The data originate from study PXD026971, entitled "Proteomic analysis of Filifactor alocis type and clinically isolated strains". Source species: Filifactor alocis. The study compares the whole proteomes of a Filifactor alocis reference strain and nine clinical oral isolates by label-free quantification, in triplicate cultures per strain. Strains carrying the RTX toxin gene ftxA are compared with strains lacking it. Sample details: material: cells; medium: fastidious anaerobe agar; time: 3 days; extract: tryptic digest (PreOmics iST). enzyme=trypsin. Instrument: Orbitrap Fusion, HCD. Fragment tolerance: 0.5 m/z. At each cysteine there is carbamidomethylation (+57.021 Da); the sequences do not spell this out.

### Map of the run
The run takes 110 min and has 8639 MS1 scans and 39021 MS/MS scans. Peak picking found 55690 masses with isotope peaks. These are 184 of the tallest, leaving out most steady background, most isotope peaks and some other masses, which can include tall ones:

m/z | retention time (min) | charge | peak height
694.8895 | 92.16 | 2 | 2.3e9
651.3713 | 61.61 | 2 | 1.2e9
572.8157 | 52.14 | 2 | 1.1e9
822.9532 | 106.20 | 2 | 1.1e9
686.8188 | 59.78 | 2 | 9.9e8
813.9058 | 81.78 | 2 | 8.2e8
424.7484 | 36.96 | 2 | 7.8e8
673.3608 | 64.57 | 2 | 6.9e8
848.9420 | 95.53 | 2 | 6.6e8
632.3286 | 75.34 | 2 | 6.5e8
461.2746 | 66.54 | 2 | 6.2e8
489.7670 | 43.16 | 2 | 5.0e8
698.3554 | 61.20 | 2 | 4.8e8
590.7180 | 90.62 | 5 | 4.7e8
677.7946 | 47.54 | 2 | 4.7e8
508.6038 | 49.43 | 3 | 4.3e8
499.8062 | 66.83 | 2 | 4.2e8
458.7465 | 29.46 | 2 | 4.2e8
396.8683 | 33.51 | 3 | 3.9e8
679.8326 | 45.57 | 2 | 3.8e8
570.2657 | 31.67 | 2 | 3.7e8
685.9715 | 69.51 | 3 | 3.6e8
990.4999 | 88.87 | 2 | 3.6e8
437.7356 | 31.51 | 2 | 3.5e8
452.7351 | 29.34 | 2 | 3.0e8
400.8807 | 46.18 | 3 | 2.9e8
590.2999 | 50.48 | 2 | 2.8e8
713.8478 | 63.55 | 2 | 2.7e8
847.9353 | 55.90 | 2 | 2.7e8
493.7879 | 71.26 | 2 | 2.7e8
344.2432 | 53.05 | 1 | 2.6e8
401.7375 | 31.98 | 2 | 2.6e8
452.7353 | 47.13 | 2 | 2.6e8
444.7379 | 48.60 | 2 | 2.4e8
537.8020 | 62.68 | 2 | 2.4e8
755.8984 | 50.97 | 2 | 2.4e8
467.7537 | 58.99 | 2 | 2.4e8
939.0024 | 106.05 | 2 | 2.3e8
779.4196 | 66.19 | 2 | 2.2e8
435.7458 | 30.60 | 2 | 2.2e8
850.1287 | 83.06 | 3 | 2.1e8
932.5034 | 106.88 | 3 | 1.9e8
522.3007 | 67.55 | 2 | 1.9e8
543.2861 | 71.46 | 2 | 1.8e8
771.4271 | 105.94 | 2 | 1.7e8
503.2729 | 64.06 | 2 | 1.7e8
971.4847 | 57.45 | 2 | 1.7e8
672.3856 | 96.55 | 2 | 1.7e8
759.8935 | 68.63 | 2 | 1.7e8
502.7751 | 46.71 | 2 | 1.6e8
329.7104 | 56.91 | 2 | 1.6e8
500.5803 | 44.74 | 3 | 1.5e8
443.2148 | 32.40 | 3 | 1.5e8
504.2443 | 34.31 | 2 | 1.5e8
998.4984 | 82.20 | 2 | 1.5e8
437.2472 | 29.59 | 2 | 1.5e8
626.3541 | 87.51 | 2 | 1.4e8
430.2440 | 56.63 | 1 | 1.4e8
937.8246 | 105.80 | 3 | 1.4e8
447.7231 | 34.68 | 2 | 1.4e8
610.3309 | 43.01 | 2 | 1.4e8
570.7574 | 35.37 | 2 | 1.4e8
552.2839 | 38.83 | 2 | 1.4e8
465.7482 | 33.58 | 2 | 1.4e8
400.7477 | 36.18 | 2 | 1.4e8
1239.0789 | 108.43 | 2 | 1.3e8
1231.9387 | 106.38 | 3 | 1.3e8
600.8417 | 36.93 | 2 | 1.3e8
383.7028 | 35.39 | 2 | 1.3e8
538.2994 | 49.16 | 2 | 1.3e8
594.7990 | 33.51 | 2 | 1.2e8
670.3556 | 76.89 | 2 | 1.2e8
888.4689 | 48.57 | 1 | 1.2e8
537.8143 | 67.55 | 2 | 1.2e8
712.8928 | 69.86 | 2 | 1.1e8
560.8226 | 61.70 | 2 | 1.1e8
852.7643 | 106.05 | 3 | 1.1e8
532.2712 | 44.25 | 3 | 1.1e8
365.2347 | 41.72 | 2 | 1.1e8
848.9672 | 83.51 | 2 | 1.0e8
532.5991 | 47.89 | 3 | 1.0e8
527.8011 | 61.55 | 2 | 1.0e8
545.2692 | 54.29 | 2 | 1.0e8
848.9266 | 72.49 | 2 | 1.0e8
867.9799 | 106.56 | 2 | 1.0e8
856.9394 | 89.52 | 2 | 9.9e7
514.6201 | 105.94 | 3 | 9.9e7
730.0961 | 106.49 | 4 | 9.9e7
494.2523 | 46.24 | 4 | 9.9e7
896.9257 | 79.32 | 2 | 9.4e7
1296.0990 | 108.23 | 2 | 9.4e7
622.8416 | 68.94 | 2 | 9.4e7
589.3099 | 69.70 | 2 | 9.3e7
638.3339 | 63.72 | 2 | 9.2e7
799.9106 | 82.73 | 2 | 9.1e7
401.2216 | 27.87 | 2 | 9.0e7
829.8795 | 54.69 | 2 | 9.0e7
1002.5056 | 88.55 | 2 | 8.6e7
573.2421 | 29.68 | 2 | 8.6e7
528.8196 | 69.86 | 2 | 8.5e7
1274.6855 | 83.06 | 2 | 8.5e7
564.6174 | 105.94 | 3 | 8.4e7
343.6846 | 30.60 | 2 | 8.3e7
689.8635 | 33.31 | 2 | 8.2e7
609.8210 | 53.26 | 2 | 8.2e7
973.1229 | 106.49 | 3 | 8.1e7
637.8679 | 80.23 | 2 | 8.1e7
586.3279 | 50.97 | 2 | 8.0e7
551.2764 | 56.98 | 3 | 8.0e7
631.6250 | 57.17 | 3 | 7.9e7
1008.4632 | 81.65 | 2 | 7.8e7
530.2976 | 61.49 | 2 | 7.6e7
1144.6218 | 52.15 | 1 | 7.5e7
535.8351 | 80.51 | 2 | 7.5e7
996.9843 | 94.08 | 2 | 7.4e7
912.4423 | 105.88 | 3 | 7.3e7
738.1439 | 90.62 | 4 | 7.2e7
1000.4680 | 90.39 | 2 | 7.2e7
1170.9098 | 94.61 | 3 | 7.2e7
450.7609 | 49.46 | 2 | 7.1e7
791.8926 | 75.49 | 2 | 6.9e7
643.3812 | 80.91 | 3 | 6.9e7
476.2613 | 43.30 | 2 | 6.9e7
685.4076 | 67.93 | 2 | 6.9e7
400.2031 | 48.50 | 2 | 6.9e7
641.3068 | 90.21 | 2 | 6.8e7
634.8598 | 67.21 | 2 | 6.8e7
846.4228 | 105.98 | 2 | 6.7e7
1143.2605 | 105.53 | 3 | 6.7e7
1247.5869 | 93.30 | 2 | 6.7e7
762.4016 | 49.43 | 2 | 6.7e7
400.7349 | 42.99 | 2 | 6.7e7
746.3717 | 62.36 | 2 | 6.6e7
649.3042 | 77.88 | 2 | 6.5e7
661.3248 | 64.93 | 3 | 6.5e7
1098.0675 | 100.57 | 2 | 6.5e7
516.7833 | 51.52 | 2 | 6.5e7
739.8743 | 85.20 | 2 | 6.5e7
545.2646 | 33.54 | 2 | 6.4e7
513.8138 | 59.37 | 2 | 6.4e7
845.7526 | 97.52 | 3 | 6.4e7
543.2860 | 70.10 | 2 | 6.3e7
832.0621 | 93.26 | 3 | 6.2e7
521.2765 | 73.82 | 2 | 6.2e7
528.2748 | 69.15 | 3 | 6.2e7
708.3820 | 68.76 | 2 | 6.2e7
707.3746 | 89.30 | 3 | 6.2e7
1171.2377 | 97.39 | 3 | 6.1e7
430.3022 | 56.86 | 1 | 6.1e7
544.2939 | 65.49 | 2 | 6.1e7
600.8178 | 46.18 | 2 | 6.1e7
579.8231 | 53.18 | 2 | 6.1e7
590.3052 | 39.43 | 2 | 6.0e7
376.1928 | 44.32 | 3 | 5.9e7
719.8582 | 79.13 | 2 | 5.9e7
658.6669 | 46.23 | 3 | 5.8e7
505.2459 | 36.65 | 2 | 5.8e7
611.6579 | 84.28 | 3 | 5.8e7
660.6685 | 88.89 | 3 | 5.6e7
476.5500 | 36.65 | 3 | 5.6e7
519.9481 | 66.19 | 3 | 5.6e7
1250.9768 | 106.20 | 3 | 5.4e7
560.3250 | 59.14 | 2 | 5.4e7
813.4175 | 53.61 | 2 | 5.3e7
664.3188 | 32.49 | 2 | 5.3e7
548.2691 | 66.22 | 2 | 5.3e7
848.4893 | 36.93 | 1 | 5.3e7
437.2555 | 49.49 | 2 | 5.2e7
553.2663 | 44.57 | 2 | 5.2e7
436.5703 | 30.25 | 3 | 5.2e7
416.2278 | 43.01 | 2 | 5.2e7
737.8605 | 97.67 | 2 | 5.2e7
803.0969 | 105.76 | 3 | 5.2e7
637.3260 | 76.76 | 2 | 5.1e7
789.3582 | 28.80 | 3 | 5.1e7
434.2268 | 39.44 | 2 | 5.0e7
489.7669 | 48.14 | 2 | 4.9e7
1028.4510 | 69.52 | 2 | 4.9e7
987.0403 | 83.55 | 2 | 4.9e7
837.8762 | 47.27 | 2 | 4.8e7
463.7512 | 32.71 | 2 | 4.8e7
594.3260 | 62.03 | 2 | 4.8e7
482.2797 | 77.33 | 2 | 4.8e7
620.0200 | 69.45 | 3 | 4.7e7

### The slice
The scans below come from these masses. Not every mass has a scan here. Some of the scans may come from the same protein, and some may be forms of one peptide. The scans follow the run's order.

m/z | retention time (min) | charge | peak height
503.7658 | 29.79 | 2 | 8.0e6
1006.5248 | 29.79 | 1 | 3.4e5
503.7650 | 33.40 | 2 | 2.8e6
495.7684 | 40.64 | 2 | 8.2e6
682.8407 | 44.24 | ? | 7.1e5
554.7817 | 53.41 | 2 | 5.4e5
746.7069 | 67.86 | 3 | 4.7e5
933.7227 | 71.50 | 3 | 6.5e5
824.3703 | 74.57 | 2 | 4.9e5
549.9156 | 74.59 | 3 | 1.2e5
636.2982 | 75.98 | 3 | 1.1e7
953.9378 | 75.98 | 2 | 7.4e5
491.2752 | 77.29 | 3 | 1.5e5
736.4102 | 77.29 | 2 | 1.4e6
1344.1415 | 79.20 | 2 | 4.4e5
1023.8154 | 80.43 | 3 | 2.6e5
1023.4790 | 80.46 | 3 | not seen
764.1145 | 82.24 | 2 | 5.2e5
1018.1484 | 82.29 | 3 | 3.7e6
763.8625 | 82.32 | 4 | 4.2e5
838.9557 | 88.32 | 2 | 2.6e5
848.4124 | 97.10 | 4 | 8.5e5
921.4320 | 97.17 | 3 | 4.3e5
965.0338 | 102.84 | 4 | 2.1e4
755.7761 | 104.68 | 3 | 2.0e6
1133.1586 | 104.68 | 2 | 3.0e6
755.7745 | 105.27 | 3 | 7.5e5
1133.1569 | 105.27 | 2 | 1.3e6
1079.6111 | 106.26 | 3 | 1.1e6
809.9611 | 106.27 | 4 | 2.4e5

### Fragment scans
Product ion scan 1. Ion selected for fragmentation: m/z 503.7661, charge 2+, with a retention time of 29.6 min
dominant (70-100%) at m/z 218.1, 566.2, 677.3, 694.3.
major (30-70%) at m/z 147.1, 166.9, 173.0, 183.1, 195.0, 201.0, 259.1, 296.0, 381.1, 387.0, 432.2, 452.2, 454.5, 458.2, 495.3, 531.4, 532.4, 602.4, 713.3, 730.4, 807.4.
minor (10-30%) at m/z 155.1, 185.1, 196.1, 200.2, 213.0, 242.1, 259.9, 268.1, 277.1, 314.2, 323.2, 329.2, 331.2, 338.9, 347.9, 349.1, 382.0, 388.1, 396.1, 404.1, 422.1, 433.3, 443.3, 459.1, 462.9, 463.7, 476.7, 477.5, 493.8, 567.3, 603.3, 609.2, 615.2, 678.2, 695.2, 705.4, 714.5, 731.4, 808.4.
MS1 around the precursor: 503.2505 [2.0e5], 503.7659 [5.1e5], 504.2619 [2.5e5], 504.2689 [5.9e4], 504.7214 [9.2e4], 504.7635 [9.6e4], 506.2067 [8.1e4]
Ranking:
#1 EM(+15.99)QAVTIAK (almost certain, 99%)
From: Glutaconate CoA-transferase subunit B (gctB, D6GTN2)
Peak labels: 147.1 y1 +K; 218.1 y2 +A; 331.2 y3 +I; 432.2 y4 +T; 531.4 y5 +V; 602.4 y6 +A; 730.4 y7 +Q; 277.1 b2 +EM(+15.99); 200.2 y2-H2O; 314.2 y3-NH3; 259.1 b2-H2O; 458.2 b4-H2O; 433.3 y4 13C

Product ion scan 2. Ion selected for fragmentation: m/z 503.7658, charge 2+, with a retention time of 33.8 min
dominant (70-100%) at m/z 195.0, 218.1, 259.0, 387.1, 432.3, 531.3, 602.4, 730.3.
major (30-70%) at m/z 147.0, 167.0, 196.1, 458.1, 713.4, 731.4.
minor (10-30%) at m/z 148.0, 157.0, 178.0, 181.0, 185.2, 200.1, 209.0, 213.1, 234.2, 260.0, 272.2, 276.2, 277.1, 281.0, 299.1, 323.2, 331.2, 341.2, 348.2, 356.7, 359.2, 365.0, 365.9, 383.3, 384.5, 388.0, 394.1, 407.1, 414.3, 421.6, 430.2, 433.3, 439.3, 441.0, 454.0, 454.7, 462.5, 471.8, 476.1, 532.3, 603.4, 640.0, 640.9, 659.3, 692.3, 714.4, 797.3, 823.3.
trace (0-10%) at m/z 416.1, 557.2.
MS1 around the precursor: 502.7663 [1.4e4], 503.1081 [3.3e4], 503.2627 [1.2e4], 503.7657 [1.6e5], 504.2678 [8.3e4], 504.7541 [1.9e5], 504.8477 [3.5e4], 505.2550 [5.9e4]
Same precursor as scan 1, but 4 min later. Shared peaks include that scan's b2, y1, y2, y3, y4, y5, y6 and y7.
Ranking:
#1 EM(+15.99)QAVTIAK (almost certain, 99%)
From: Glutaconate CoA-transferase subunit B (gctB, D6GTN2)
Peak labels: 147.0 y1 +K; 218.1 y2 +A; 331.2 y3 +I; 432.3 y4 +T; 531.3 y5 +V; 602.4 y6 +A; 730.3 y7 +Q; 365.9 y7^2; 439.3 y8^2 +M(+15.99); 277.1 b2 +EM(+15.99); 476.1 b4 +QA; 200.1 y2-H2O; 259.0 b2-H2O; 387.1 b3-H2O; 458.1 b4-H2O; 659.3 b6-NH3; 388.0 b3-H2O 13C; 433.3 y4 13C; 532.3 y5 13C; 603.4 y6 13C; 731.4 y7 13C

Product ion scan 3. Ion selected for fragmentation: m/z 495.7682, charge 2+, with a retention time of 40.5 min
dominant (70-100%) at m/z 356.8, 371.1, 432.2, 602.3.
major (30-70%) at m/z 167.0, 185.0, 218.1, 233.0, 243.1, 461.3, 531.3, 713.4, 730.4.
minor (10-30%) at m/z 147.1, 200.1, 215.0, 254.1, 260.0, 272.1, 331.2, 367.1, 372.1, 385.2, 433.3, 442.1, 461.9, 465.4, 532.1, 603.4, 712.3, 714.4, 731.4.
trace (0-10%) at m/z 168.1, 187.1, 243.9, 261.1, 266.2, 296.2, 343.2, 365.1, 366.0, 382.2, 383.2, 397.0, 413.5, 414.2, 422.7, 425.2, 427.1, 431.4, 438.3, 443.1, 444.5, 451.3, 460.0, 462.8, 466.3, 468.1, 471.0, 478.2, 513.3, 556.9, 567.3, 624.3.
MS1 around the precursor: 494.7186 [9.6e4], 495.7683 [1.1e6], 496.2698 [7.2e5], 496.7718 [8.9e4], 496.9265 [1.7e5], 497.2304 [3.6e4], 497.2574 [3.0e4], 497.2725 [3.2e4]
Compared with scan 2, the neutral mass is about 16.00 Da lighter. The peaks in common include scan 2's y1, y2, y3, y4, y5, y6 and y7. Moved by the same mass: scan 2's b2 to 261.1.
Ranking:
#1 EMQAVTIAK (almost certain, 99%)
From: Glutaconate CoA-transferase subunit B (gctB, D6GTN2)
Peak labels: 147.1 y1 +K; 218.1 y2 +A; 331.2 y3 +I; 432.2 y4 +T; 531.3 y5 +V; 266.2 y5^2; 602.3 y6 +A; 730.4 y7 +Q; 261.1 b2 +EM; 200.1 y2-H2O; 414.2 y4-H2O; 513.3 y5-H2O; 243.1 b2-H2O; 371.1 b3-H2O; 442.1 b4-H2O; 233.0 a2; 433.3 y4 13C; 532.1 y5 13C; 603.4 y6 13C; 731.4 y7 13C

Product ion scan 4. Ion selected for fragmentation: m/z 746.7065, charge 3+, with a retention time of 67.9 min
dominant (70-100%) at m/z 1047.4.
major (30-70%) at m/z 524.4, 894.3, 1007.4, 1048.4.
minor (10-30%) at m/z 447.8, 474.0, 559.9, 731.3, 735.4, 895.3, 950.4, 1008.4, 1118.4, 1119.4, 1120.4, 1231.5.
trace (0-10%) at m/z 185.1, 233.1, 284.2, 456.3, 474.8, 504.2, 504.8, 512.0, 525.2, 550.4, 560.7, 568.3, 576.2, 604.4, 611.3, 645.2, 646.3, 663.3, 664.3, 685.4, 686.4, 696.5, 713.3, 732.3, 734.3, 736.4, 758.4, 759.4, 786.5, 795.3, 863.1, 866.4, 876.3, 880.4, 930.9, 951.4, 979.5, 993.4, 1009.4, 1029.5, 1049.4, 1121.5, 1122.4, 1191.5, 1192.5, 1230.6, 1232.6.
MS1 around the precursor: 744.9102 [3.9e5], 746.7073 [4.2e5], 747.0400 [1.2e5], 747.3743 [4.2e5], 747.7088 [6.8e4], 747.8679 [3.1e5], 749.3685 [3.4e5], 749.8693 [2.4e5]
Ranking:
#1 HSIETYYIIAPSEASSNLSR (almost certain, 99%)
From: Glutamyl-tRNA(Gln) amidotransferase subunit A (gatA, D6GSC2)
Peak labels: 576.2 y5; 663.3 y6 +S; 734.3 y7 +A; 950.4 y9 +SE; 1047.4 y10 +P; 524.4 y10^2; 1118.4 y11 +A; 559.9 y11^2; 1231.5 y12 +I; 568.3 b5; 731.3 b6 +Y; 894.3 b7 +Y; 447.8 b7^2; 504.2 b8^2 +I; 1120.4 b9 +I; 1191.5 b10 +A; 713.3 b6-H2O; 876.3 b7-H2O; 1007.4 b8 or y18^2; 664.3 y6 13C; 732.3 b6 13C; 895.3 b7 13C; 951.4 y9 13C; 1048.4 y10 13C; 1119.4 y11 13C; 1121.5 b9 13C; 1192.5 b10 13C; 1232.6 y12 13C

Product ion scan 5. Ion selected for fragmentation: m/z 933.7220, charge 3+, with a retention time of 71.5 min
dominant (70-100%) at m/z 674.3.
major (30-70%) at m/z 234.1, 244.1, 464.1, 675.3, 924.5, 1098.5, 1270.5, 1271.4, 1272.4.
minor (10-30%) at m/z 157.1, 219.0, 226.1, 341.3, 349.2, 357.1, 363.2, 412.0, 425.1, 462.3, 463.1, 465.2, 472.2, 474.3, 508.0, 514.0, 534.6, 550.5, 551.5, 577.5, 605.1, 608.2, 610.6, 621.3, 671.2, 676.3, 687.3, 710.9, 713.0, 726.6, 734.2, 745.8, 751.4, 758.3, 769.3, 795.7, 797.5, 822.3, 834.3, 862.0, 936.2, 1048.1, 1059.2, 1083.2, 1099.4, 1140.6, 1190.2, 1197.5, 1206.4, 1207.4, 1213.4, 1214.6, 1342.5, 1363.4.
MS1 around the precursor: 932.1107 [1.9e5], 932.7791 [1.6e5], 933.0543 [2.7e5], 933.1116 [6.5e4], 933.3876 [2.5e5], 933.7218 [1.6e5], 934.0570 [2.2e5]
Ranking: none found

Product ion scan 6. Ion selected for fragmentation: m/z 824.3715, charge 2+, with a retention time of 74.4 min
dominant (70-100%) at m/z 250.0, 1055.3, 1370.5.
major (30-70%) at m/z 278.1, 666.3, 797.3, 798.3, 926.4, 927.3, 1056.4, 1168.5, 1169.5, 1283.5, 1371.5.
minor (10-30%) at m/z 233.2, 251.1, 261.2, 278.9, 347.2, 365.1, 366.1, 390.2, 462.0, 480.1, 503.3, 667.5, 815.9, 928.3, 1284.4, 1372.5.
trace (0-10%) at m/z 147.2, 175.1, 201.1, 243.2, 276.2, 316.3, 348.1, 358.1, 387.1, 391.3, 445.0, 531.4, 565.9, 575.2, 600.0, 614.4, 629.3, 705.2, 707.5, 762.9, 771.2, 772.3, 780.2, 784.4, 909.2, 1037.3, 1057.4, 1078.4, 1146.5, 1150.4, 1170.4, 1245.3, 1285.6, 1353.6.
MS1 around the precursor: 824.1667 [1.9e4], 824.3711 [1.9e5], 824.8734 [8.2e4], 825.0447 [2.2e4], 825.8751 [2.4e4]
Ranking:
#1 NYSDLEEMYINTR (almost certain, 99%)
From: Glutamyl-tRNA(Gln) amidotransferase subunit A (gatA, D6GSC2)
Peak labels: 175.1 y1 +R; 276.2 y2 +T; 390.2 y3 +N; 503.3 y4 +I; 666.3 y5 +Y; 797.3 y6 +M; 926.4 y7 +E; 1055.3 y8 +E; 1168.5 y9 +L; 1283.5 y10 +D; 1370.5 y11 +S; 278.1 b2 +NY; 365.1 b3 +S; 480.1 b4 +D; 1037.3 y8-H2O; 1150.4 y9-H2O; 1353.6 y11-NH3; 462.0 b4-H2O; 575.2 b5-H2O; 705.2 b6-NH3; 250.0 a2; 391.3 y3 13C; 927.3 y7 13C; 1056.4 y8 13C; 1169.5 y9 13C; 1284.4 y10 13C; 1371.5 y11 13C

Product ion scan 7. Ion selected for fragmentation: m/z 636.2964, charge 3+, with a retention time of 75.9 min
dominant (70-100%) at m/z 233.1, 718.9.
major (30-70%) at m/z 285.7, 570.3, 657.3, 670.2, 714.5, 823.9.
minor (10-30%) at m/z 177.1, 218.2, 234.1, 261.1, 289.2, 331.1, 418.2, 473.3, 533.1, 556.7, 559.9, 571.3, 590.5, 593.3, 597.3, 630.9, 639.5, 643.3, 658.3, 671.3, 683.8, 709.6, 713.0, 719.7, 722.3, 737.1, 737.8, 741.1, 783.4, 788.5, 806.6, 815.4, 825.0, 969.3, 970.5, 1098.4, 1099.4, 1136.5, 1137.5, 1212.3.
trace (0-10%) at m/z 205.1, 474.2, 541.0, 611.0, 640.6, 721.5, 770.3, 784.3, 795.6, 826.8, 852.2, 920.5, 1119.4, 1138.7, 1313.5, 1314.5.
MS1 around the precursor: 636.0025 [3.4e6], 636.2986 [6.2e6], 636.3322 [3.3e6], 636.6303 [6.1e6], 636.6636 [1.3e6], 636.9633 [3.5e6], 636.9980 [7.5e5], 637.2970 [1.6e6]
Ranking:
#1 FIGFETNEWLHDENR (almost certain, 99%)
From: Glutaconate CoA-transferase subunit B (gctB, D6GTN2)
Peak labels: 289.2 y2 +NR; 418.2 y3 +E; 533.1 y4 +D; 670.2 y5 +H; 783.4 y6 +L; 969.3 y7 +W; 1098.4 y8 +E; 1212.3 y9 +N; 1313.5 y10 +T; 657.3 y10^2; 795.6 y12^2 +FE; 823.9 y13^2 +G; 261.1 b2 +FI; 611.0 b10-NH3^2; 233.1 a2; 671.3 y5 13C; 784.3 y6 13C

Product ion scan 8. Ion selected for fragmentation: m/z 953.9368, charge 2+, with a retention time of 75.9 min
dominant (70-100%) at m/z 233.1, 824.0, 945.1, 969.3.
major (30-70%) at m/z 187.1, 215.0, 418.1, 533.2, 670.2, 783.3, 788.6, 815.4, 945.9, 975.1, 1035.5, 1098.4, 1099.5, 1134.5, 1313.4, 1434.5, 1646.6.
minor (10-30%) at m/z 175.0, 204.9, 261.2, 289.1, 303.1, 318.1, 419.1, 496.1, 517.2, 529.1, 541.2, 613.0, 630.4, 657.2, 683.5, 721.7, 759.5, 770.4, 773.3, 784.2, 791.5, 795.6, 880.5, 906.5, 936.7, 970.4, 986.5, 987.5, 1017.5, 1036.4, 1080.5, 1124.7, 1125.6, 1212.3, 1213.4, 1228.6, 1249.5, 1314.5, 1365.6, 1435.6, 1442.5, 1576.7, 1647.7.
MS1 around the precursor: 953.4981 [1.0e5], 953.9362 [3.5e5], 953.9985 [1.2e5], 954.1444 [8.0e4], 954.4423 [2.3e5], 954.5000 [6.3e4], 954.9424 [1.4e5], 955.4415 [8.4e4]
The same neutral mass as scan 7, at another charge and at about the same time. Shared peaks include that scan's y6, y7, y8, y9, y10, y10^2, y12^2 and y13^2.
Ranking:
#1 FIGFETNEWLHDENR (almost certain, 99%)
From: Glutaconate CoA-transferase subunit B (gctB, D6GTN2)
Peak labels: 175.0 y1 +R; 289.1 y2 +N; 418.1 y3 +E; 533.2 y4 +D; 670.2 y5 +H; 783.3 y6 +L; 969.3 y7 +W; 1098.4 y8 +E; 1212.3 y9 +N; 1313.4 y10 +T; 657.2 y10^2; 1442.5 y11 +E; 721.7 y11^2; 795.6 y12^2 +F; 1646.6 y13 +G; 824.0 y13^2; 880.5 y14^2 +I; 261.2 b2 +FI; 318.1 b3 +G; 1080.5 y8-H2O; 233.1 a2; 945.1 prec-H2O^2; 419.1 y3 13C; 784.2 y6 13C; 970.4 y7 13C; 1213.4 y9 13C; 1314.5 y10 13C; 1647.7 y13 13C

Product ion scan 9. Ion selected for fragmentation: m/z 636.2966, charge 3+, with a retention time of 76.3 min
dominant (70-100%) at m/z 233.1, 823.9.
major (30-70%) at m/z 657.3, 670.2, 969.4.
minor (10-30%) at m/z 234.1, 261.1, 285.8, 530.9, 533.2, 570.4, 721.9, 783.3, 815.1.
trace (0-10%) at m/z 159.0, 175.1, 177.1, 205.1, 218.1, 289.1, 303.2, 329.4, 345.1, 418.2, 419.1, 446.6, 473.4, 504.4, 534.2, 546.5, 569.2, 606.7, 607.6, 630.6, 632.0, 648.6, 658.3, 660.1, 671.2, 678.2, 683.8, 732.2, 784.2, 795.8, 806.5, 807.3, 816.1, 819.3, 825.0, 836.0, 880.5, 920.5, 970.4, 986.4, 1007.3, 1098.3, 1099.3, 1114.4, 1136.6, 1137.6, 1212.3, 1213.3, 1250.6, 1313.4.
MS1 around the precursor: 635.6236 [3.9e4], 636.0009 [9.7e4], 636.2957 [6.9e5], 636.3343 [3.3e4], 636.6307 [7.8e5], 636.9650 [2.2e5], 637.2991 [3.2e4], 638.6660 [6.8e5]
The same precursor as scan 7 and at about the same time. Recurring here: that scan's y4, y5, y6, y7, y10, y10^2, y12^2 and y13^2.
Ranking:
#1 FIGFETNEWLHDENR (almost certain, 99%)
From: Glutaconate CoA-transferase subunit B (gctB, D6GTN2)
Peak labels: 175.1 y1 +R; 289.1 y2 +N; 418.2 y3 +E; 533.2 y4 +D; 670.2 y5 +H; 783.3 y6 +L; 969.4 y7 +W; 606.7 y9^2 +NE; 1313.4 y10 +T; 657.3 y10^2; 721.9 y11^2 +E; 795.8 y12^2 +F; 530.9 y12^3; 823.9 y13^2 +G; 880.5 y14^2 +I; 261.1 b2 +FI; 233.1 a2; 648.6 y10-NH3^2 or y10-H2O^2; 815.1 y13-H2O^2 or y13-NH3^2; 159.0 imm(W); 534.2 y4 13C; 671.2 y5 13C; 784.2 y6 13C; 970.4 y7 13C

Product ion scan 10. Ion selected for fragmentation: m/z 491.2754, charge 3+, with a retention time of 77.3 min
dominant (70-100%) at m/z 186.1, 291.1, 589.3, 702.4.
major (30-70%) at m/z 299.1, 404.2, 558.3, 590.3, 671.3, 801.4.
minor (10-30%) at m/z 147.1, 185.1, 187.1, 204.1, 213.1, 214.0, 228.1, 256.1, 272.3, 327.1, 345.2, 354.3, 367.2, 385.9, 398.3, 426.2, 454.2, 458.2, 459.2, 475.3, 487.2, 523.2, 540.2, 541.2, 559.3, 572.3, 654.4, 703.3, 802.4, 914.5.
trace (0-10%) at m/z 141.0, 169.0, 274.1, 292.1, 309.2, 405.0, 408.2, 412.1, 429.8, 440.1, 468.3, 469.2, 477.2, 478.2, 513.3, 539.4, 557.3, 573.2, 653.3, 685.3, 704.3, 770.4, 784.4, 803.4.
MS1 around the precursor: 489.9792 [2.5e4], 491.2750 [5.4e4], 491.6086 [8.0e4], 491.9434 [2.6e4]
Ranking:
#1 NVADSAIVLNAISGK (almost certain, 99%)
From: Glutamyl-tRNA(Gln) amidotransferase subunit A (gatA, D6GSC2)
Peak labels: 147.1 y1 +K; 204.1 y2 +G; 291.1 y3 +S; 404.2 y4 +I; 475.3 y5 +A; 589.3 y6 +N; 702.4 y7 +L; 801.4 y8 +V; 914.5 y9 +I; 214.0 b2 +NV; 487.2 b5 +ADS; 558.3 b6 +A; 671.3 b7 +I; 770.4 b8 +V; 385.9 b8^2; 274.1 y3-NH3; 572.3 y6-NH3; 685.3 y7-NH3; 540.2 b6-H2O; 653.3 b7-H2O; 327.1 b7-H2O^2; 654.4 b14-H2O^2; 186.1 a2 or y2-H2O; 458.2 y9^2 or y5-NH3; 405.0 y4 13C; 559.3 b6 13C; 573.2 y6-NH3 13C; 590.3 y6 13C; 703.3 y7 13C; 802.4 y8 13C

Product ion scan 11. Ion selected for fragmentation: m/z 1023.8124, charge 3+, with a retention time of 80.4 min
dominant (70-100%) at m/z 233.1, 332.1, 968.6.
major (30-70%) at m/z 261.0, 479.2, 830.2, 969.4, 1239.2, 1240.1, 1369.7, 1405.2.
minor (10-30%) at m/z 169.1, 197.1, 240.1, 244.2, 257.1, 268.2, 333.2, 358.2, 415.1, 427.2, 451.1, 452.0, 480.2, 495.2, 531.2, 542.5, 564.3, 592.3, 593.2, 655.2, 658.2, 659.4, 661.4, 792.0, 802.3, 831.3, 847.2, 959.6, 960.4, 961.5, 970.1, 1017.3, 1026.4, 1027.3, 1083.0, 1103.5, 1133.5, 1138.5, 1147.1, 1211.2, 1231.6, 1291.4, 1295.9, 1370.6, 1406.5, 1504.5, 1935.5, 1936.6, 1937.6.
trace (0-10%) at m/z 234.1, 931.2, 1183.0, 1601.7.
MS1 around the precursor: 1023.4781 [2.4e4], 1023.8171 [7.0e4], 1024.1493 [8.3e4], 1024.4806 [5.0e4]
Ranking:
#1 M(+15.99)IAFIGGAQIDPYGNVN(+0.98)STCIGDYHNPK (more likely than not, 65%)
#2 M(+15.99)IAFIGGAQIDPYGN(+0.98)VNSTCIGDYHNPK (less likely, 30%)
From: Glutaconate CoA-transferase subunit B (gctB, D6GTN2)
Peak labels, taking the likeliest candidate: 244.2 y2 +PK; 358.2 y3 +N; 495.2 y4 +H; 658.2 y5 +Y; 830.2 y7 +GD; 1103.5 y9 +CI; 1291.4 y11 +ST; 1406.5 y12 +N(+0.98); 1936.6 y17; 968.6 y17^2; 1026.4 y18^2 +D; 1083.0 y19^2 +I; 1147.1 y20^2 +Q; 1183.0 y21^2 +A; 1211.2 y22^2 +G; 1239.2 y23^2 +G; 1295.9 y24^2 +I; 1369.7 y25^2 +F; 1405.2 y26^2 +A; 261.0 b2 +M(+15.99)I; 332.1 b3 +A; 479.2 b4 +F; 240.1 b4^2; 592.3 b5 +I; 1133.5 b11; 233.1 a2; 451.1 a4; 480.2 b4 13C; 831.3 y7 13C; 1937.6 y17 13C

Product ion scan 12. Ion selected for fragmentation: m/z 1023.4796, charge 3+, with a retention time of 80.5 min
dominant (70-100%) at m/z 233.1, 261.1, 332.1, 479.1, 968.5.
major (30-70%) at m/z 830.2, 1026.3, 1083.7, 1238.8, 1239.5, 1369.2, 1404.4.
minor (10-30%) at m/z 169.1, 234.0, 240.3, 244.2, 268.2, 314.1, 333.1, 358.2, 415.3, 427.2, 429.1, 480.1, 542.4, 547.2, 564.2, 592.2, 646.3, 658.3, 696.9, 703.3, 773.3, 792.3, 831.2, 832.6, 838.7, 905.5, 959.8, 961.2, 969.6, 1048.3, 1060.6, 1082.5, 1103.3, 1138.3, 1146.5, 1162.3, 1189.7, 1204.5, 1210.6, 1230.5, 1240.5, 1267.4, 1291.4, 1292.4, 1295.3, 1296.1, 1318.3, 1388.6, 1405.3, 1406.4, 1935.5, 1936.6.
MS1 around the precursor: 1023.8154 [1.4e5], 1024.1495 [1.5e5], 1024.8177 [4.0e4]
Ranking:
#1 M(+15.99)IAFIGGAQIDPYGNVNSTCIGDYHNPK (almost certain, 99%)
From: Glutaconate CoA-transferase subunit B (gctB, D6GTN2)
Peak labels: 244.2 y2 +PK; 358.2 y3 +N; 658.3 y5 +YH; 773.3 y6 +D; 830.2 y7 +G; 1103.3 y9 +CI; 1204.5 y10 +T; 1291.4 y11 +S; 703.3 y12^2 +N; 838.7 y15^2 +GNV; 968.5 y17^2 +PY; 1026.3 y18^2 +D; 1082.5 y19^2 +I; 1146.5 y20^2 +Q; 1210.6 y22^2 +GA; 1238.8 y23^2 +G; 1296.1 y24^2 +I; 1369.2 y25^2 +F; 261.1 b2 +M(+15.99)I; 332.1 b3 +A; 479.1 b4 +F; 240.3 b4^2; 592.2 b5 +I; 905.5 b9; 1230.5 b12 +IDP; 832.6 b16^2; 314.1 b3-H2O; 233.1 a2; 564.2 a5; 646.3 y11^2 or y17^3; 1404.4 y26^2 or b26-H2O^2; 480.1 b4 13C; 831.2 y7 13C; 1292.4 y11 13C

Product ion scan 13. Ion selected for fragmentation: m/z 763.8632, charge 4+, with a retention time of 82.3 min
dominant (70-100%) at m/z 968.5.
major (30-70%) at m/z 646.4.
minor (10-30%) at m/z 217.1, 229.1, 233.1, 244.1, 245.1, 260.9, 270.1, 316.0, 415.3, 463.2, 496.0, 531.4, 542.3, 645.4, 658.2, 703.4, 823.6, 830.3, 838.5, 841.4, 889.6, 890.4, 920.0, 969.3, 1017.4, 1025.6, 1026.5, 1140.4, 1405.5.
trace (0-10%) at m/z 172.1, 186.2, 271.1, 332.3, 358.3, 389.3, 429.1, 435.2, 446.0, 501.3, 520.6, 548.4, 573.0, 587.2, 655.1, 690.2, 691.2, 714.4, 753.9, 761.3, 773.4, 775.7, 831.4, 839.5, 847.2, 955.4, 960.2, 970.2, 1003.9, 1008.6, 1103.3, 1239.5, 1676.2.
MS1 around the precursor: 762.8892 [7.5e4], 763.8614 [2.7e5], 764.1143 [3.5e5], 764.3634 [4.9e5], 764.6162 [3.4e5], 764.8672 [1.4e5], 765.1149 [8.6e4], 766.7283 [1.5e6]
Compared with scan 12, the neutral mass is about 15.99 Da lighter. Shared peaks include that scan's y2, y3, y5, y6, y7, y12^2, y15^2 and y17^2. Shifted by that mass: scan 12's b2 to 245.1, b3 to 316.0, b4 to 463.2.
Ranking:
#1 MIAFIGGAQIDPYGNVNSTCIGDYHNPK (almost certain, 99%)
From: Glutaconate CoA-transferase subunit B (gctB, D6GTN2)
Peak labels: 244.1 y2 +PK; 358.3 y3 +N; 658.2 y5 +YH; 773.4 y6 +D; 830.3 y7 +G; 1405.5 y12; 703.4 y12^2; 838.5 y15^2 +GNV; 920.0 y16^2 +Y; 968.5 y17^2 +P; 1239.5 y23^2; 245.1 b2 +MI; 316.0 b3 +A; 463.2 b4 +F; 690.2 b7 +IGG; 761.3 b8 +A; 1140.4 b22^2; 217.1 a2; 646.4 y11^2 or y17^3; 1017.4 y18-NH3^2 or y18-H2O^2; 831.4 y7 13C

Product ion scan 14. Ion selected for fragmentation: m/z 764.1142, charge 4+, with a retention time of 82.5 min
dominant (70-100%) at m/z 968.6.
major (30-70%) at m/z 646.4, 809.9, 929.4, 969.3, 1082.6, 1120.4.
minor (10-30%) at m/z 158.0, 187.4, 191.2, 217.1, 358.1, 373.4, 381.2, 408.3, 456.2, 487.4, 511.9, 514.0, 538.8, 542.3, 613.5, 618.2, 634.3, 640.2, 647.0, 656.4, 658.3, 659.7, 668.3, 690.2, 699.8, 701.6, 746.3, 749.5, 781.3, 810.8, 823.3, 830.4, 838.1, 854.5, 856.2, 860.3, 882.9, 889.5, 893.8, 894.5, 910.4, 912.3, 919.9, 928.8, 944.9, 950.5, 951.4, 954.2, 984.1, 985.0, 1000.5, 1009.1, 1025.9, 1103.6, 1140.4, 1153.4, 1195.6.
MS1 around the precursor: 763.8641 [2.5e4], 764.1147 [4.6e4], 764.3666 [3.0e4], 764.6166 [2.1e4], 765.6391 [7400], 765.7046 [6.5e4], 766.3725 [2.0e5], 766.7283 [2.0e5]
Ranking:
#1 MIAFIGGAQIDPYGNVNSTCIGDYHNPK as its M+1 isotope (highly likely, 90%)
From: Glutaconate CoA-transferase subunit B (gctB, D6GTN2)
Peak labels: 358.1 y3 +NPK; 658.3 y5 +YH; 830.4 y7 +GD; 1103.6 y9 +CI; 809.9 y14^2; 919.9 y16^2 +YG; 968.6 y17^2 +P; 1025.9 y18^2 +D; 1082.6 y19^2 +I; 690.2 b7; 889.5 b9 +AQ; 1140.4 b22^2; 217.1 a2; 646.4 y11^2 or y17^3

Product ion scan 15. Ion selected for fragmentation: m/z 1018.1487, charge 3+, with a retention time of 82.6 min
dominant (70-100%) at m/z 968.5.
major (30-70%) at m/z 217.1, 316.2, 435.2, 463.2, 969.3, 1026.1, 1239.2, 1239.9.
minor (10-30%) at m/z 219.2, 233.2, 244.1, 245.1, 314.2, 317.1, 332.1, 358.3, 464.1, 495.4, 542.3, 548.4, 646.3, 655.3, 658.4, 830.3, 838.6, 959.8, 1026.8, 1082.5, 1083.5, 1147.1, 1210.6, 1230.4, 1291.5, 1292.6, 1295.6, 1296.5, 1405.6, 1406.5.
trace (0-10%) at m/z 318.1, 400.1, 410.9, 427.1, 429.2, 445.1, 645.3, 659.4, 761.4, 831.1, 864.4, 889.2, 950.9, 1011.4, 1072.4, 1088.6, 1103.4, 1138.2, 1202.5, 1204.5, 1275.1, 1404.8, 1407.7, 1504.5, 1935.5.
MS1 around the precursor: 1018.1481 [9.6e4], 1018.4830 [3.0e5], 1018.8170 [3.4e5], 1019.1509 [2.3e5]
The same neutral mass as scan 13, at another charge and at about the same time. The peaks in common include scan 13's y2, y3, y5, y7, y12, y15^2, y17^2 and y23^2.
Ranking:
#1 MIAFIGGAQIDPYGNVNSTCIGDYHNPK (almost certain, 99%)
From: Glutaconate CoA-transferase subunit B (gctB, D6GTN2)
Peak labels: 244.1 y2 +PK; 358.3 y3 +N; 495.4 y4 +H; 658.4 y5 +Y; 830.3 y7 +GD; 1103.4 y9 +CI; 1204.5 y10 +T; 1291.5 y11 +S; 1405.6 y12 +N; 1504.5 y13 +V; 838.6 y15^2 +GN; 968.5 y17^2 +PY; 1026.1 y18^2 +D; 1082.5 y19^2 +I; 1210.6 y22^2 +GAQ; 1239.2 y23^2 +G; 1295.6 y24^2 +I; 864.4 y24^3; 1404.8 y26^2 +AF; 245.1 b2 +MI; 316.2 b3 +A; 463.2 b4 +F; 761.4 b8; 889.2 b9 +Q; 217.1 a2; 435.2 a4; 548.4 a5; 646.3 y17^3 or y11^2; 464.1 b4 13C; 659.4 y5 13C; 1292.6 y11 13C; 1406.5 y12 13C

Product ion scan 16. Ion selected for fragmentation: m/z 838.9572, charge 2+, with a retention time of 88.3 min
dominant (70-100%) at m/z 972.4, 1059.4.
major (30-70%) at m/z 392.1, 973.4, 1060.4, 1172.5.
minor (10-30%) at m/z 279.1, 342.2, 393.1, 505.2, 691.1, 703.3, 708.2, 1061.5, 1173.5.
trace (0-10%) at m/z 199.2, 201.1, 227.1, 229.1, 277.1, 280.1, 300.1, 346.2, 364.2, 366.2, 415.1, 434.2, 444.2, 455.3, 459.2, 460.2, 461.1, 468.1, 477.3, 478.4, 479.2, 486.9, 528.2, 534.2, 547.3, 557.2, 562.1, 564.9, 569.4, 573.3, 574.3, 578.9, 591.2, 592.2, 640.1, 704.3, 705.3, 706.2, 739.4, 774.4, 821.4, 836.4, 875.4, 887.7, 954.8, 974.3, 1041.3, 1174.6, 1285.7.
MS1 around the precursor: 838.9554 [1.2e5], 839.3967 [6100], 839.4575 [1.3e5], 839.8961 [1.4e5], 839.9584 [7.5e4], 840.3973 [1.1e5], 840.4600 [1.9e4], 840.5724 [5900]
Ranking:
#1 YDLLLSPTAPNVAFR (almost certain, 99%)
From: Glutamyl-tRNA(Gln) amidotransferase subunit A (gatA, D6GSC2)
Peak labels: 393.1 y3 +AFR; 703.3 y6 +PNV; 972.4 y9 +PTA; 1059.4 y10 +S; 1172.5 y11 +L; 1285.7 y12 +L; 279.1 b2 +YD; 392.1 b3 +L; 505.2 b4 +L; 705.3 b6 +LS; 691.1 y13-H2O^2; 364.2 a3; 477.3 a4; 704.3 y6 13C; 973.4 y9 13C; 1060.4 y10 13C; 1173.5 y11 13C

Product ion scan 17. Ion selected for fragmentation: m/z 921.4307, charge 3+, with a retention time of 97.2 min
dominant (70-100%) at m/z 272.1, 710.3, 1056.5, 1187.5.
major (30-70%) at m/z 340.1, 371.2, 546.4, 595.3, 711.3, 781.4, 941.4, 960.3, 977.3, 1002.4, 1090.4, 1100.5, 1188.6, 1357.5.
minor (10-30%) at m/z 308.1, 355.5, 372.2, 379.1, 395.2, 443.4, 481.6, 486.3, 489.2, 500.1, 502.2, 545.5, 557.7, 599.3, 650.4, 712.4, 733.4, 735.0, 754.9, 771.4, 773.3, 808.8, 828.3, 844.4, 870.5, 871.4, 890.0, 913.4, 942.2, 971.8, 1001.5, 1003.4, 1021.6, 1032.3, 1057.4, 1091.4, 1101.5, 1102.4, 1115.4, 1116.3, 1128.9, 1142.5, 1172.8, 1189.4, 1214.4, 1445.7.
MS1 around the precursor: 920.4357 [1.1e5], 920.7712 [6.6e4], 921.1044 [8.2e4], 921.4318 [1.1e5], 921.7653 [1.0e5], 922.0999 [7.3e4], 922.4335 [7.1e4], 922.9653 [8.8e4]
Ranking:
#1 CFAPNCNLIVESGLMDCAPIEVPR (almost certain, 99%)
From: Glutaconate CoA-transferase subunit B (gctB, D6GTN2)
Peak labels: 272.1 y2 +PR; 371.2 y3 +V; 500.1 y4 +E; 710.3 y6 +PI; 781.4 y7 +A; 941.4 y8 +C; 1056.5 y9 +D; 1187.5 y10 +M; 1357.5 y12 +GL; 308.1 b2 +CF; 379.1 b3 +A; 977.3 b8; 1090.4 b9 +I; 960.3 b8-NH3; 595.3 y5-H2O or b10^2; 711.3 y6 13C; 942.2 y8 13C; 1057.4 y9 13C; 1091.4 b9 13C; 1188.6 y10 13C

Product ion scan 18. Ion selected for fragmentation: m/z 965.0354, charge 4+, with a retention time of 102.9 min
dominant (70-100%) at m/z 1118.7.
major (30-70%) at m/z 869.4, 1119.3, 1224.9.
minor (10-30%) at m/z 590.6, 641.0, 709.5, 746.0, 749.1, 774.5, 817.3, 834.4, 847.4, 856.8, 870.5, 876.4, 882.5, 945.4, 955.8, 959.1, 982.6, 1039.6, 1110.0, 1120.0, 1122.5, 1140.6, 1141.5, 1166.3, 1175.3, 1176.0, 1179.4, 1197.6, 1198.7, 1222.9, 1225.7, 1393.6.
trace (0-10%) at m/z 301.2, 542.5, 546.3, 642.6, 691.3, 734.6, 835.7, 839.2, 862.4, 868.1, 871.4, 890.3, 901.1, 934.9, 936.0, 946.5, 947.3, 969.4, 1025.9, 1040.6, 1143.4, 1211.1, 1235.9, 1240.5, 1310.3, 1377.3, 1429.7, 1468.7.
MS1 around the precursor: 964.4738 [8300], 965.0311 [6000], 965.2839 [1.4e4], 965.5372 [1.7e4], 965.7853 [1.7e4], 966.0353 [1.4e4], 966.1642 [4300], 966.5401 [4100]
Ranking:
#1 NYTNKEMQAVTIAKTIEDGQIVIVGTGLPLIGASLAK (highly likely, 90%)
From: Glutaconate CoA-transferase subunit B (gctB, D6GTN2)
Peak labels: 546.3 y6; 869.4 y9 +PLI; 982.6 y10 +L; 1039.6 y11 +G; 1140.6 y12 +T; 1197.6 y13 +G; 1179.4 b10; 1393.6 b12 +TI; 847.4 b15^2 +AKT; 1118.7 b20^2; 1175.3 b21^2 +I; 1224.9 b22^2 +V; 1025.9 b18^2 or y21^2; 1122.5 y33^3 or y12-H2O; 870.5 y9 13C; 1040.6 y11 13C

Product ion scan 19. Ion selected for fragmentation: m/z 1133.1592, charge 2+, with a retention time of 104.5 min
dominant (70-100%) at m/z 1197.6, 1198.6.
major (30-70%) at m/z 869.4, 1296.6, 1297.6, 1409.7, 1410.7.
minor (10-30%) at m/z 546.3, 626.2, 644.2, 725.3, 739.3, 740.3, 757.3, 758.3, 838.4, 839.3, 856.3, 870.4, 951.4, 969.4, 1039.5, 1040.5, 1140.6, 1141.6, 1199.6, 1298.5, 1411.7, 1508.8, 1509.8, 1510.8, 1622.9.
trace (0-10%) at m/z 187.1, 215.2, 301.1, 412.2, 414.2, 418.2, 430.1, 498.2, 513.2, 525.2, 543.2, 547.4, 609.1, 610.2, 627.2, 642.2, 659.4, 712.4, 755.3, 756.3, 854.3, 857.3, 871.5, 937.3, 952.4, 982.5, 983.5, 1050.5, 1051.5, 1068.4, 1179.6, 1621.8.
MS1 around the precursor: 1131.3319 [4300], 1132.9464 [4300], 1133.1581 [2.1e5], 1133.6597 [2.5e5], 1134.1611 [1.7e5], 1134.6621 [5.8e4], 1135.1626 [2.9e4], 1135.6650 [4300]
Compared with scan 18, this peptide measures about 1591.81 Da lighter. Recurring here: scan 18's y6, y9, y10, y11, y12 and y13.
Ranking:
#1 TIEDGQIVIVGTGLPLIGASLAK (almost certain, 99%)
From: Glutaconate CoA-transferase subunit B (gctB, D6GTN2)
Peak labels: 418.2 y4; 546.3 y6 +GA; 659.4 y7 +I; 869.4 y9 +PL; 982.5 y10 +L; 1039.5 y11 +G; 1140.6 y12 +T; 1197.6 y13 +G; 1296.6 y14 +V; 1409.7 y15 +I; 1508.8 y16 +V; 1621.8 y17 +I; 215.2 b2 +TI; 644.2 b6; 757.3 b7 +I; 856.3 b8 +V; 969.4 b9 +I; 1068.4 b10 +V; 642.2 y7-NH3; 1179.6 y13-H2O; 498.2 b5-H2O; 626.2 b6-H2O; 739.3 b7-H2O; 838.4 b8-H2O; 951.4 b9-H2O; 1050.5 b10-H2O; 187.1 a2; 547.4 y6 13C; 758.3 b7 13C; 857.3 b8 13C; 870.4 y9 13C; 983.5 y10 13C; 1040.5 y11 13C; 1141.6 y12 13C; 1198.6 y13 13C; 1297.6 y14 13C; 1410.7 y15 13C; 1509.8 y16 13C

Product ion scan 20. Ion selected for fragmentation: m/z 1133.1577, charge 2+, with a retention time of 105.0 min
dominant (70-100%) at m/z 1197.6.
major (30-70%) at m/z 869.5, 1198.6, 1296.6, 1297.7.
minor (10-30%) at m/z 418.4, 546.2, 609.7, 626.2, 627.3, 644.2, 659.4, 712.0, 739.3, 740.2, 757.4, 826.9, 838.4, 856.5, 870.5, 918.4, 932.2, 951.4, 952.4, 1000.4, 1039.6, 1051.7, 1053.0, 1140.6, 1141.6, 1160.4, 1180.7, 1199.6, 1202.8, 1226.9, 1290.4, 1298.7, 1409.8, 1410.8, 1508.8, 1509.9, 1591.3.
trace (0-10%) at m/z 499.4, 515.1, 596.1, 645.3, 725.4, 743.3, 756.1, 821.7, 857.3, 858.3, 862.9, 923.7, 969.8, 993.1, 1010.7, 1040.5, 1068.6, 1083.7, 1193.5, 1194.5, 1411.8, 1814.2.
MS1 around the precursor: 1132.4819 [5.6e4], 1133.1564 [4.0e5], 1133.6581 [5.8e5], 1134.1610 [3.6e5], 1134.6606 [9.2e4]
Same precursor as scan 19 and at about the same time. Recurring here: that scan's y7, y9, y11, y12, y13, y14, y15 and y16.
Ranking:
#1 TIEDGQIVIVGTGLPLIGASLAK (almost certain, 99%)
From: Glutaconate CoA-transferase subunit B (gctB, D6GTN2)
Peak labels: 418.4 y4; 546.2 y6 +GA; 659.4 y7 +I; 869.5 y9 +PL; 1039.6 y11 +GL; 1140.6 y12 +T; 1197.6 y13 +G; 1296.6 y14 +V; 1409.8 y15 +I; 1508.8 y16 +V; 644.2 b6; 757.4 b7 +I; 856.5 b8 +V; 1068.6 b10 +IV; 626.2 b6-H2O; 739.3 b7-H2O; 838.4 b8-H2O; 951.4 b9-H2O; 1051.7 b10-NH3; 645.3 b6 13C; 870.5 y9 13C; 1141.6 y12 13C; 1198.6 y13 13C; 1297.7 y14 13C

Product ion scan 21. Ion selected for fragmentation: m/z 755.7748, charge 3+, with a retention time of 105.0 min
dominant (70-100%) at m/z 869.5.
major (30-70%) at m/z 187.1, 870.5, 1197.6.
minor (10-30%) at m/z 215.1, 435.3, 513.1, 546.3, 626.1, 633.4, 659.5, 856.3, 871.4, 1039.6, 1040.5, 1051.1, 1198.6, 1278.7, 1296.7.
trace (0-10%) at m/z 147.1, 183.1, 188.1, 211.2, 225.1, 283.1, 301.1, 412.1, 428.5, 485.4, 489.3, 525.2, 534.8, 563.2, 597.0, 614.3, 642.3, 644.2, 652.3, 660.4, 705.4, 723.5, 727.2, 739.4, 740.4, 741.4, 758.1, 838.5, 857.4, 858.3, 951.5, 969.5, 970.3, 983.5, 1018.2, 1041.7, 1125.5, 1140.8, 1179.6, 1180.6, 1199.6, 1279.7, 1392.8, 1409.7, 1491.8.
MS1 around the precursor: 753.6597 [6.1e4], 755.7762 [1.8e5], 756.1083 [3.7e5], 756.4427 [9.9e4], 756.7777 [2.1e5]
Same neutral mass as scan 19, in a different charge state and at about the same time. Recurring here: scan 19's y6, y7, y9, y11, y12, y13, y14 and y15.
Ranking:
#1 TIEDGQIVIVGTGLPLIGASLAK (almost certain, 99%)
From: Glutaconate CoA-transferase subunit B (gctB, D6GTN2)
Peak labels: 147.1 y1 +K; 489.3 y5; 546.3 y6 +G; 659.5 y7 +I; 869.5 y9 +PL; 435.3 y9^2; 1039.6 y11 +GL; 1140.8 y12 +T; 1197.6 y13 +G; 1296.7 y14 +V; 1409.7 y15 +I; 705.4 y15^2; 215.1 b2 +TI; 644.2 b6; 856.3 b8 +IV; 969.5 b9 +I; 534.8 b10^2 +V; 1125.5 b11 +G; 563.2 b11^2; 1179.6 y13-H2O; 1392.8 y15-NH3; 739.4 b7-H2O; 951.5 b9-H2O; 633.4 b13-H2O^2; 1051.1 b22-H2O^2; 187.1 a2; 642.3 b13^2 or y7-NH3; 660.4 y7 13C; 857.4 b8 13C; 870.5 y9 13C; 1040.5 y11 13C; 1180.6 y13-H2O 13C; 1198.6 y13 13C

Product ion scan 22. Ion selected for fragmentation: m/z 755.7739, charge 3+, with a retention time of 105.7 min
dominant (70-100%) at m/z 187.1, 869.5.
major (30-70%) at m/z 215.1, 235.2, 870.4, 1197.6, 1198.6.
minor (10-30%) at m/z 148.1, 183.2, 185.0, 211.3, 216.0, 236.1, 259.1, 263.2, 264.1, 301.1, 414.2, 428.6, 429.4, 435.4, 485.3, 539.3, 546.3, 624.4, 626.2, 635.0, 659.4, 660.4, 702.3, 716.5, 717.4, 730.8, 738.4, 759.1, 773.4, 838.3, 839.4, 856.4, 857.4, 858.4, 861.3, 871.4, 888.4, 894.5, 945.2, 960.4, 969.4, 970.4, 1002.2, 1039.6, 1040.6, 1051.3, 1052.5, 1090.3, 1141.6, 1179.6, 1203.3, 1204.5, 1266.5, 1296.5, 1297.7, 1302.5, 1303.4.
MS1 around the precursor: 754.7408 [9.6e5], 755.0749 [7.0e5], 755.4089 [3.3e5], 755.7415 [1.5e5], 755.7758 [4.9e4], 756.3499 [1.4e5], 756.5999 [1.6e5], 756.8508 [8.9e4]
The same neutral mass as scan 20, in a different charge state. Recurring here: that scan's b8, y6, y7, y9, y11 and y13.
Ranking:
#1 TIEDGQIVIVGTGLPLIGASLAK (highly likely, 90%)
From: Glutaconate CoA-transferase subunit B (gctB, D6GTN2)
Peak labels: 546.3 y6; 659.4 y7 +I; 869.5 y9 +PL; 435.4 y9^2; 1039.6 y11 +GL; 1197.6 y13 +GT; 215.1 b2 +TI; 856.4 b8; 969.4 b9 +I; 626.2 b6-H2O; 838.3 b8-H2O; 738.4 b15-H2O^2; 187.1 a2; 839.4 b8-H2O 13C; 870.4 y9 13C; 970.4 b9 13C; 1198.6 y13 13C

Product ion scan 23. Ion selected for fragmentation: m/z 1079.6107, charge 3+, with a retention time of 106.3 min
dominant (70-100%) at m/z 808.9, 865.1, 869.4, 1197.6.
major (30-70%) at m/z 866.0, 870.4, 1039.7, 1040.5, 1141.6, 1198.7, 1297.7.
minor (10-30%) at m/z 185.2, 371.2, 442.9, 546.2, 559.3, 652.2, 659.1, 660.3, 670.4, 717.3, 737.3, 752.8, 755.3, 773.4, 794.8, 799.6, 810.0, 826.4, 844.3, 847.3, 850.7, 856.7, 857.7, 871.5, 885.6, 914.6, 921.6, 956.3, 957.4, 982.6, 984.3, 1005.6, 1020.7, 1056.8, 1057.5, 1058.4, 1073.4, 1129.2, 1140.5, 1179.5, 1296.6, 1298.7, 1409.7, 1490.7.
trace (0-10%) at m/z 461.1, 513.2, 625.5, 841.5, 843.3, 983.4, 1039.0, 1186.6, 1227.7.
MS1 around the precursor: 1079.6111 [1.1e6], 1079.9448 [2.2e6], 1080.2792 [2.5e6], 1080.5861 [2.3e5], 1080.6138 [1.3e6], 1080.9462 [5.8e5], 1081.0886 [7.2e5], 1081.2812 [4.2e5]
Compared with scan 18, this peptide measures about 620.30 Da lighter. The peaks in common include that scan's y6, y9, y10, y11, y12 and y13. Moved by the same mass, divided by the ion's charge: scan 18's b10 to 559.3 (b5 here), b12 to 773.4 (b7 here), b20^2 to 808.9 (b15^2 here), b21^2 to 865.1 (b16^2 here), b22^2 to 914.6 (b17^2 here).
Ranking:
#1 EMQAVTIAKTIEDGQIVIVGTGLPLIGASLAK (almost certain, 99%)
From: Glutaconate CoA-transferase subunit B (gctB, D6GTN2)
Peak labels: 546.2 y6; 659.1 y7 +I; 869.4 y9 +PL; 982.6 y10 +L; 1039.7 y11 +G; 1140.5 y12 +T; 1197.6 y13 +G; 1296.6 y14 +V; 1409.7 y15 +I; 559.3 b5; 773.4 b7 +TI; 844.3 b8 +A; 1073.4 b10 +KT; 1186.6 b11 +I; 808.9 b15^2; 865.1 b16^2 +I; 914.6 b17^2 +V; 1020.7 b19^2 +IV; 1179.5 y13-H2O; 826.4 b8-H2O; 1040.5 b20-NH3^2 or b20-H2O^2; 870.4 y9 13C; 1198.7 y13 13C

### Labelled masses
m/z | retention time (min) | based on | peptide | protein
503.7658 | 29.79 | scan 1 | EM(+15.99)QAVTIAK | gctB
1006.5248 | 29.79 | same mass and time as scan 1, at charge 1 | EM(+15.99)QAVTIAK | gctB
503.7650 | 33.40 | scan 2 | EM(+15.99)QAVTIAK | gctB
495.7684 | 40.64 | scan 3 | EMQAVTIAK | gctB
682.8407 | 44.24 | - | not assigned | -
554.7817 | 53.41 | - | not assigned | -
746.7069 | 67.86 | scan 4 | HSIETYYIIAPSEASSNLSR | gatA
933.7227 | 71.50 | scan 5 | not assigned | -
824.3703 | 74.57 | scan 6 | NYSDLEEMYINTR | gatA
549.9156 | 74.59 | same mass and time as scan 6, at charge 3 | NYSDLEEMYINTR | gatA
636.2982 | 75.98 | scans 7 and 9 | FIGFETNEWLHDENR | gctB
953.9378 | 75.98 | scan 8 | FIGFETNEWLHDENR | gctB
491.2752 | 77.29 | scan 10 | NVADSAIVLNAISGK | gatA
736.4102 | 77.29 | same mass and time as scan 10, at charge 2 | NVADSAIVLNAISGK | gatA
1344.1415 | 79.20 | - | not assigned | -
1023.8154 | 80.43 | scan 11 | M(+15.99)IAFIGGAQIDPYGNVN(+0.98)STCIGDYHNPK (site uncertain) | gctB
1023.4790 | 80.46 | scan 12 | M(+15.99)IAFIGGAQIDPYGNVNSTCIGDYHNPK | gctB
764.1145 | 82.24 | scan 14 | MIAFIGGAQIDPYGNVNSTCIGDYHNPK as its M+1 isotope | gctB
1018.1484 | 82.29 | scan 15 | MIAFIGGAQIDPYGNVNSTCIGDYHNPK | gctB
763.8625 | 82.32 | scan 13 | MIAFIGGAQIDPYGNVNSTCIGDYHNPK | gctB
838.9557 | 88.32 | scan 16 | YDLLLSPTAPNVAFR | gatA
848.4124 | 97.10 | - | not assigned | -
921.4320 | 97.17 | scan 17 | CFAPNCNLIVESGLMDCAPIEVPR | gctB
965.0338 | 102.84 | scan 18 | NYTNKEMQAVTIAKTIEDGQIVIVGTGLPLIGASLAK | gctB
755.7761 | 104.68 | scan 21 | TIEDGQIVIVGTGLPLIGASLAK | gctB
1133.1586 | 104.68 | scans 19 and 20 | TIEDGQIVIVGTGLPLIGASLAK | gctB
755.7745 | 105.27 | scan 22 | TIEDGQIVIVGTGLPLIGASLAK | gctB
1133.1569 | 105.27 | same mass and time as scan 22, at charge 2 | TIEDGQIVIVGTGLPLIGASLAK | gctB
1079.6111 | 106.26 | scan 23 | EMQAVTIAKTIEDGQIVIVGTGLPLIGASLAK | gctB
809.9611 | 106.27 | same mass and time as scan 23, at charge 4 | EMQAVTIAKTIEDGQIVIVGTGLPLIGASLAK | gctB

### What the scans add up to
- Scans 1, 2, 3, 7, 8, 9, 11, 12, 13, 14, 15, 17, 18, 19, 20, 21, 22 and 23: 7 peptides of Glutaconate CoA-transferase subunit B (gctB, D6GTN2). These scans cover residues 6-42, 44-67 and 87-129 of its 265 residues.
- Scans 4, 6, 10 and 16: 4 peptides of Glutamyl-tRNA(Gln) amidotransferase subunit A (gatA, D6GSC2). These scans cover residues 218-232, 303-322, 334-346 and 395-409 of its 485 residues.